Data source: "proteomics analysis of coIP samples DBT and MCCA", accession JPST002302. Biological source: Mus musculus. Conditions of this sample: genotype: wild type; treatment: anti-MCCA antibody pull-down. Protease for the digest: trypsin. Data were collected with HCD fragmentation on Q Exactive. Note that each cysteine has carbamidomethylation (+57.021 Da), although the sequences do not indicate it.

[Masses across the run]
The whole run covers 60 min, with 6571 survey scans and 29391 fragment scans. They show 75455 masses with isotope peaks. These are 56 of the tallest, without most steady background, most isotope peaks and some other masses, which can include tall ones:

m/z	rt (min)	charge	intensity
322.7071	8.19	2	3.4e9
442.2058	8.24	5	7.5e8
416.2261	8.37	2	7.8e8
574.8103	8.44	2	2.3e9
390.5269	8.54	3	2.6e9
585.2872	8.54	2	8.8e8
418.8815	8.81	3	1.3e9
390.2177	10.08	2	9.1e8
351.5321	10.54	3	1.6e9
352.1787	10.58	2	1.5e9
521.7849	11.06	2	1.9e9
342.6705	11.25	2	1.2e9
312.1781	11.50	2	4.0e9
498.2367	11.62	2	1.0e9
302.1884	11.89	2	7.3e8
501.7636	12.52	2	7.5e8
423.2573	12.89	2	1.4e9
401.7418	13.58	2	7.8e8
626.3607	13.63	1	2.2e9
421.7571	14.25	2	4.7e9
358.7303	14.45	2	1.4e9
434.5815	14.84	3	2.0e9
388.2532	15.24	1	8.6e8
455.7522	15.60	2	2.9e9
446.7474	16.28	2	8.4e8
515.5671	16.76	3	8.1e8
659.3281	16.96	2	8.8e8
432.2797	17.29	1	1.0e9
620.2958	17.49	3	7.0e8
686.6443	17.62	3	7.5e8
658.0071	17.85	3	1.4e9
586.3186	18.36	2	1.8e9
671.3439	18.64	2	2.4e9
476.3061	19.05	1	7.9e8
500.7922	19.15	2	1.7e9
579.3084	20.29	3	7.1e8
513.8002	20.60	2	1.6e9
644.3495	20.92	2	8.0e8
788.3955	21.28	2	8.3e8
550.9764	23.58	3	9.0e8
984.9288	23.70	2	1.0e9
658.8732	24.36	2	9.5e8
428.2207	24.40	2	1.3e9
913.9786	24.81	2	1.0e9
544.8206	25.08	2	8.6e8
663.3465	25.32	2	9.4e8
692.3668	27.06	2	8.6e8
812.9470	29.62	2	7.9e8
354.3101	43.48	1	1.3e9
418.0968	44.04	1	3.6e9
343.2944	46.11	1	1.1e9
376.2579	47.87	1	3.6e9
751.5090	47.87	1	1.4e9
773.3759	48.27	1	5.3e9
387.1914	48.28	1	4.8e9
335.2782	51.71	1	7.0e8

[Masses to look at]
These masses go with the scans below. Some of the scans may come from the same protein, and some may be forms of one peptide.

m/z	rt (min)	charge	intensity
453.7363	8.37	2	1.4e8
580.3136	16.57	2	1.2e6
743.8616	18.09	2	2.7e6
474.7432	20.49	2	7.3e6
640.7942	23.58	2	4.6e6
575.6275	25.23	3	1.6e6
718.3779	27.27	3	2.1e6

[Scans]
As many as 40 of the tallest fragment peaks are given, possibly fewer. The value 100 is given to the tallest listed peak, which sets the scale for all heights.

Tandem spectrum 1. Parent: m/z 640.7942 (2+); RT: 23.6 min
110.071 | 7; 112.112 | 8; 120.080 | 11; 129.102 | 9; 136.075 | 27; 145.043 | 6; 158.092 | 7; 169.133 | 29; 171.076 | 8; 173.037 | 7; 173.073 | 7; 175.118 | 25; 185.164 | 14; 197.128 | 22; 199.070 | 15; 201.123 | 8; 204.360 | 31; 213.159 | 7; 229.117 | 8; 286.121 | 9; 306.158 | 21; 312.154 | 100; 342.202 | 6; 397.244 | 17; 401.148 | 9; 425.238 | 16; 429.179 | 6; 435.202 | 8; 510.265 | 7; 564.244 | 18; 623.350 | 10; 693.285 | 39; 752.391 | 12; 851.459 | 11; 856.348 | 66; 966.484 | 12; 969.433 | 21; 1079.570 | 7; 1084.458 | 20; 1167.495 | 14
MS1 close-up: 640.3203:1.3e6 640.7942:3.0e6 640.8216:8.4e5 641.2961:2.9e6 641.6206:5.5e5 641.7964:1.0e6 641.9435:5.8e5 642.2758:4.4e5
Peak annotations:
- y1 +R, 175.12
- y2 +M, 306.16
- y3 +E, 435.20
- y4 +E, 564.24
- y5 +E, 693.29
- y6 +Y, 856.35
- y7 +L, 969.43
- y8 +D, 1084.46
- b2 +[Delta:H(2)C(2)]-LG, 197.13
- b3 +D, 312.15
- b4 +L, 425.24
- y1-NH3, 158.09
- a1, 112.11
- a2, 169.13
- a4, 397.24
- int. DL-CO, 201.12
- int. DL, 229.12
- imm. Y, 136.08
Top candidate: [Delta:H(2)C(2)]-LGDLYEEEMR
Certainty: 75%
Other contenders: none

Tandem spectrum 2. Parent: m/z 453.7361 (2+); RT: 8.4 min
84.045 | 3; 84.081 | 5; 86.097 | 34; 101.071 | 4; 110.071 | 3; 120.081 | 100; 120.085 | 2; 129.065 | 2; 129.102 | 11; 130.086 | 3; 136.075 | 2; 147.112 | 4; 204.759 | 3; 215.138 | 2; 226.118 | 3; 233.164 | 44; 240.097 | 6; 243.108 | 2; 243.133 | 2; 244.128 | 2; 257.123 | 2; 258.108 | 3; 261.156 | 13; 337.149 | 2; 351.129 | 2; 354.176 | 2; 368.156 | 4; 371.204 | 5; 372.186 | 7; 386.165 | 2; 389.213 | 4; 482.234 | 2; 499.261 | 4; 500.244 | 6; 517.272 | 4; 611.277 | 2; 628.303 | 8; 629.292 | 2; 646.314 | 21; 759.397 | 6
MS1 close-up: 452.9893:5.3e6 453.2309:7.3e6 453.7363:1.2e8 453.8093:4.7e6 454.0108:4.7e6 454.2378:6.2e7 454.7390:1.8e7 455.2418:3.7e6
Peak annotations:
- y1 +K, 147.11
- y3 +QN, 389.21
- y4 +Q, 517.27
- y6 +LE, 759.40
- b2 +FL, 261.16
- b5 +EQQ, 646.31
- y1-H2O, 129.10
- y1-NH3, 130.09
- y2-NH3, 244.13
- y3-H2O, 371.20
- y4-H2O, 499.26
- b3-H2O, 372.19
- b4-H2O, 500.24
- b5-H2O, 628.30
- b5-NH3, 629.29
- a2, 233.16
- int. LE-CO, 215.14
- int. EQ-H2O, 240.10
- int. QN, 243.11
- int. LE, 243.13
- int. QQ, 257.12
- int. EQ, 258.11
- int. EQQ-H2O, 368.16
- int. EQQ, 386.17
- imm. E-H2O, 84.05
- imm. K-NH3, 84.08
- imm. L/I, 86.10
- imm. Q, 101.07
- imm. F, 120.08
Top candidate: FLEQQNK
Certainty: 99%
Other contenders: none

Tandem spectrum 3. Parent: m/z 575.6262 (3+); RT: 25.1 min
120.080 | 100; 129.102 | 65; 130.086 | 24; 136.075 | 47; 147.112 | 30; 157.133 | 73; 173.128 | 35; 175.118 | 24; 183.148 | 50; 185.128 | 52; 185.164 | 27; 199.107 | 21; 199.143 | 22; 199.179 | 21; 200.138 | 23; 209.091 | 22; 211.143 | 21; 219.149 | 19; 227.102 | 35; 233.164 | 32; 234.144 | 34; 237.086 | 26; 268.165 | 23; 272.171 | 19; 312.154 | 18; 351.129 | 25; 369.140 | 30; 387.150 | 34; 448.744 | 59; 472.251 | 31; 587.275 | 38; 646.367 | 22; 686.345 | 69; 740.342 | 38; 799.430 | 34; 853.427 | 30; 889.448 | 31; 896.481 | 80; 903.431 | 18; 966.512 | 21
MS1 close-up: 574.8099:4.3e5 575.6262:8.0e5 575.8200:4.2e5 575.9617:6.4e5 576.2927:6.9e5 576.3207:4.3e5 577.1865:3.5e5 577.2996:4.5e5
Peak annotations:
- y1 +K, 147.11
- y2 +S, 234.14
- y4 +TH, 472.25
- y5 +D, 587.28
- y6 +V, 686.35
- y7 +L, 799.43
- y8 +P, 896.48
- y8++, 448.74
- b3 +[Acetyl]-ETN, 387.15
- y1-H2O, 129.10
- y1-NH3, 130.09
- b3-H2O, 369.14
Top candidate: [Acetyl]-ETNLESLPLVDTHSK
Certainty: 85%
Other contenders: none

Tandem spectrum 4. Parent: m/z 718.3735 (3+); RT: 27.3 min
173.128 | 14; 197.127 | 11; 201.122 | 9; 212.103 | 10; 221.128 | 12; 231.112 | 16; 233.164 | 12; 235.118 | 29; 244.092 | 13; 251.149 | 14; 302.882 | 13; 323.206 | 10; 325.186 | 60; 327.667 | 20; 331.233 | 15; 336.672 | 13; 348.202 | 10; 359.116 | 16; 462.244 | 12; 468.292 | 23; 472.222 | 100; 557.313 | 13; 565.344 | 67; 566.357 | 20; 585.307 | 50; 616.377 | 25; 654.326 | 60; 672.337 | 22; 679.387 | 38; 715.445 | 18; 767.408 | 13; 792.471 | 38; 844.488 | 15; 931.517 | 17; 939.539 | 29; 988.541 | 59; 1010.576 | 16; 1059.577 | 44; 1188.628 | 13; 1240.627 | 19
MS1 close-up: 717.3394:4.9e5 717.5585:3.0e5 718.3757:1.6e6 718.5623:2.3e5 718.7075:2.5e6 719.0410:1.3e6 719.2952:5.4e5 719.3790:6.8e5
Peak annotations:
- y3 +LAK, 331.23
- y4 +H, 468.29
- y5 +P, 565.34
- y6 +N, 679.39
- y7 +I, 792.47
- y8 +F, 939.54
- y9 +A, 1010.58
- y11 +DD, 1240.63
- b2 +[Delta:H(2)C(2)]-LG, 197.13
- b3 +Q, 325.19
- b4 +M[Oxidation], 472.22
- b5 +L, 585.31
- b6 +S, 672.34
- y2-NH3, 201.12
- b6-H2O, 654.33
- b7-H2O, 767.41
- a5, 557.31
- int. NP, 212.10
- int. PH, 235.12
- int. QD, 244.09
- int. HL, 251.15
- int. PHL, 348.20
- int. QDD, 359.12
- int. INPH, 462.24
Top candidate: [Delta:H(2)C(2)]-LGQM[Oxidation]LSIQDDAFINPHLAK
Certainty: 90%
Other contenders: none

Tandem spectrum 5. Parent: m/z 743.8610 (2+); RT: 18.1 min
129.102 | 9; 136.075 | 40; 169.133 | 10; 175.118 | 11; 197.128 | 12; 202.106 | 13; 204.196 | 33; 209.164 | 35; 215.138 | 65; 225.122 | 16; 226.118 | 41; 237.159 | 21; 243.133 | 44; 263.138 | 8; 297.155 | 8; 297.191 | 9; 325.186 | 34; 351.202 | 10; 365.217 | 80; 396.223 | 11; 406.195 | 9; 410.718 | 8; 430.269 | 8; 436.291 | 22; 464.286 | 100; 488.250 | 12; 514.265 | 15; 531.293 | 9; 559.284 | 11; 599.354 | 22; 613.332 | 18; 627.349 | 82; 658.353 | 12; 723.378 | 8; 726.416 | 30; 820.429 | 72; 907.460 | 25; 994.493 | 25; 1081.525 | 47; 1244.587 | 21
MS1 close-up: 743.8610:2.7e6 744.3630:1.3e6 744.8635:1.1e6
Peak annotations:
- y1 +R, 175.12
- y7, 723.38
- y8 +P, 820.43
- y8++, 410.72
- y9 +S, 907.46
- y10 +S, 994.49
- y11 +S, 1081.53
- y12 +Y, 1244.59
- b2 +[Acetyl]-SL, 243.13
- b3 +Y, 406.20
- b2-H2O, 225.12
- a2, 215.14
- imm. Y, 136.08
Top candidate: [Acetyl]-SLYSSSPGGAYVTR
Certainty: 80%
Other contenders: none

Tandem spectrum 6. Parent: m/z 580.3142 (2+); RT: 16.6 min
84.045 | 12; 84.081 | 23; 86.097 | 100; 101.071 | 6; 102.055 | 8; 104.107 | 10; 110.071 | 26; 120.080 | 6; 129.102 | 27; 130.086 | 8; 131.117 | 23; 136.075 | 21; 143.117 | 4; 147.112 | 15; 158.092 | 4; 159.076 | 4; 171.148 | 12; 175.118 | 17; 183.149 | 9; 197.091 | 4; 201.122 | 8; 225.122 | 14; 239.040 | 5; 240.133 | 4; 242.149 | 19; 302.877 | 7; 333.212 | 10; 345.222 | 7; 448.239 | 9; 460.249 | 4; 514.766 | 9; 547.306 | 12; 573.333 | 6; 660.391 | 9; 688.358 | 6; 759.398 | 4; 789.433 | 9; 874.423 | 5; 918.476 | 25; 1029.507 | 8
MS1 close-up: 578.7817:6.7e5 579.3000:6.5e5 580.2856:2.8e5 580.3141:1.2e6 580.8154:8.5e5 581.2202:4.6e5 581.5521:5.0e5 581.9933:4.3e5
Peak annotations:
- y1 +K, 147.11
- y3 +SV, 333.21
- y4 +N[Deamidated], 448.24
- y5 +V, 547.31
- y6 +I, 660.39
- y7 +E, 789.43
- y8 +E, 918.48
- b2 +LQ, 242.15
- y1-H2O, 129.10
- y1-NH3, 130.09
- y9-NH3, 1029.51
- y9-H2O++, 514.77
- b2-NH3, 225.12
- imm. E-H2O, 84.05
- imm. K-NH3, 84.08
- imm. L/I, 86.10
- imm. Q, 101.07
- imm. E, 102.06
Top candidate: LQEEIVN[Deamidated]SVK
Certainty: 99%
Other contenders: none

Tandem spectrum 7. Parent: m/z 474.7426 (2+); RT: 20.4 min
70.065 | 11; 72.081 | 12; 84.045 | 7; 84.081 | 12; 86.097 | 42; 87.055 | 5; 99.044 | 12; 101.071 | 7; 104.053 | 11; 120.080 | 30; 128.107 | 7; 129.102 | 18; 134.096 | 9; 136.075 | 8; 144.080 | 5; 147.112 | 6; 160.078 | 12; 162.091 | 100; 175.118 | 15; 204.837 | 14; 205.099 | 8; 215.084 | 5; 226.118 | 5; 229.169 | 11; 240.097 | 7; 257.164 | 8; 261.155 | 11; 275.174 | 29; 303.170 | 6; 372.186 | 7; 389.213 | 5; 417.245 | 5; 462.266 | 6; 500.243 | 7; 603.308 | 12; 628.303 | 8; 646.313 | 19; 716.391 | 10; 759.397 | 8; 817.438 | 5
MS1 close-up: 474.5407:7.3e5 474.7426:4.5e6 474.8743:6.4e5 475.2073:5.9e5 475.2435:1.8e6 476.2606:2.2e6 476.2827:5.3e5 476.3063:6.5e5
Compared with scan 2, the neutral mass is about 42.01 Da heavier. Shared peaks include scan 2's y1, y3 and y6. Moved by the same mass: scan 2's b2 to 303.17.
Peak annotations:
- y1 +K, 147.11
- y2 +N, 261.16
- y3 +Q, 389.21
- y5 +EQ, 646.31
- y6 +L, 759.40
- b2 +[Acetyl]-FL, 303.17
- y1-H2O, 129.10
- y3-NH3, 372.19
- y4-NH3, 500.24
- y5-H2O, 628.30
- a1, 162.09
- a2, 275.17
- imm. E-H2O, 84.05
- imm. K-NH3, 84.08
- imm. L/I, 86.10
- imm. N, 87.06
- imm. Q, 101.07
- imm. F, 120.08
Top candidate: [Acetyl]-FLEQQNK
Certainty: 85%
Other contenders: none

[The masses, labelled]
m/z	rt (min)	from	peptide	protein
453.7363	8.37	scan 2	FLEQQNK	Vim (or a close relative)
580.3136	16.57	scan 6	LQEEIVN[Deamidated]SVK	Abcb7
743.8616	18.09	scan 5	[Acetyl]-SLYSSSPGGAYVTR (uncertain)	Vim, if the peptide is right
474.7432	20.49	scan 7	[Acetyl]-FLEQQNK	Vim (or a close relative)
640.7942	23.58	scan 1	[Delta:H(2)C(2)]-LGDLYEEEMR (uncertain)	Vim, if the peptide is right
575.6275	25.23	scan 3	[Acetyl]-ETNLESLPLVDTHSK	Vim
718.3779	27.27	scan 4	[Delta:H(2)C(2)]-LGQM[Oxidation]LSIQDDAFINPHLAK	Coq8a

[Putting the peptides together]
- Scans 2, 3 and 7: 2 peptides of Vimentin (Vim, P20152). These scans cover residues 123-129 and 425-439 of its 466 residues. 1 of the peptides could also come from a close relative. Scans 1 and 5 may belong here too.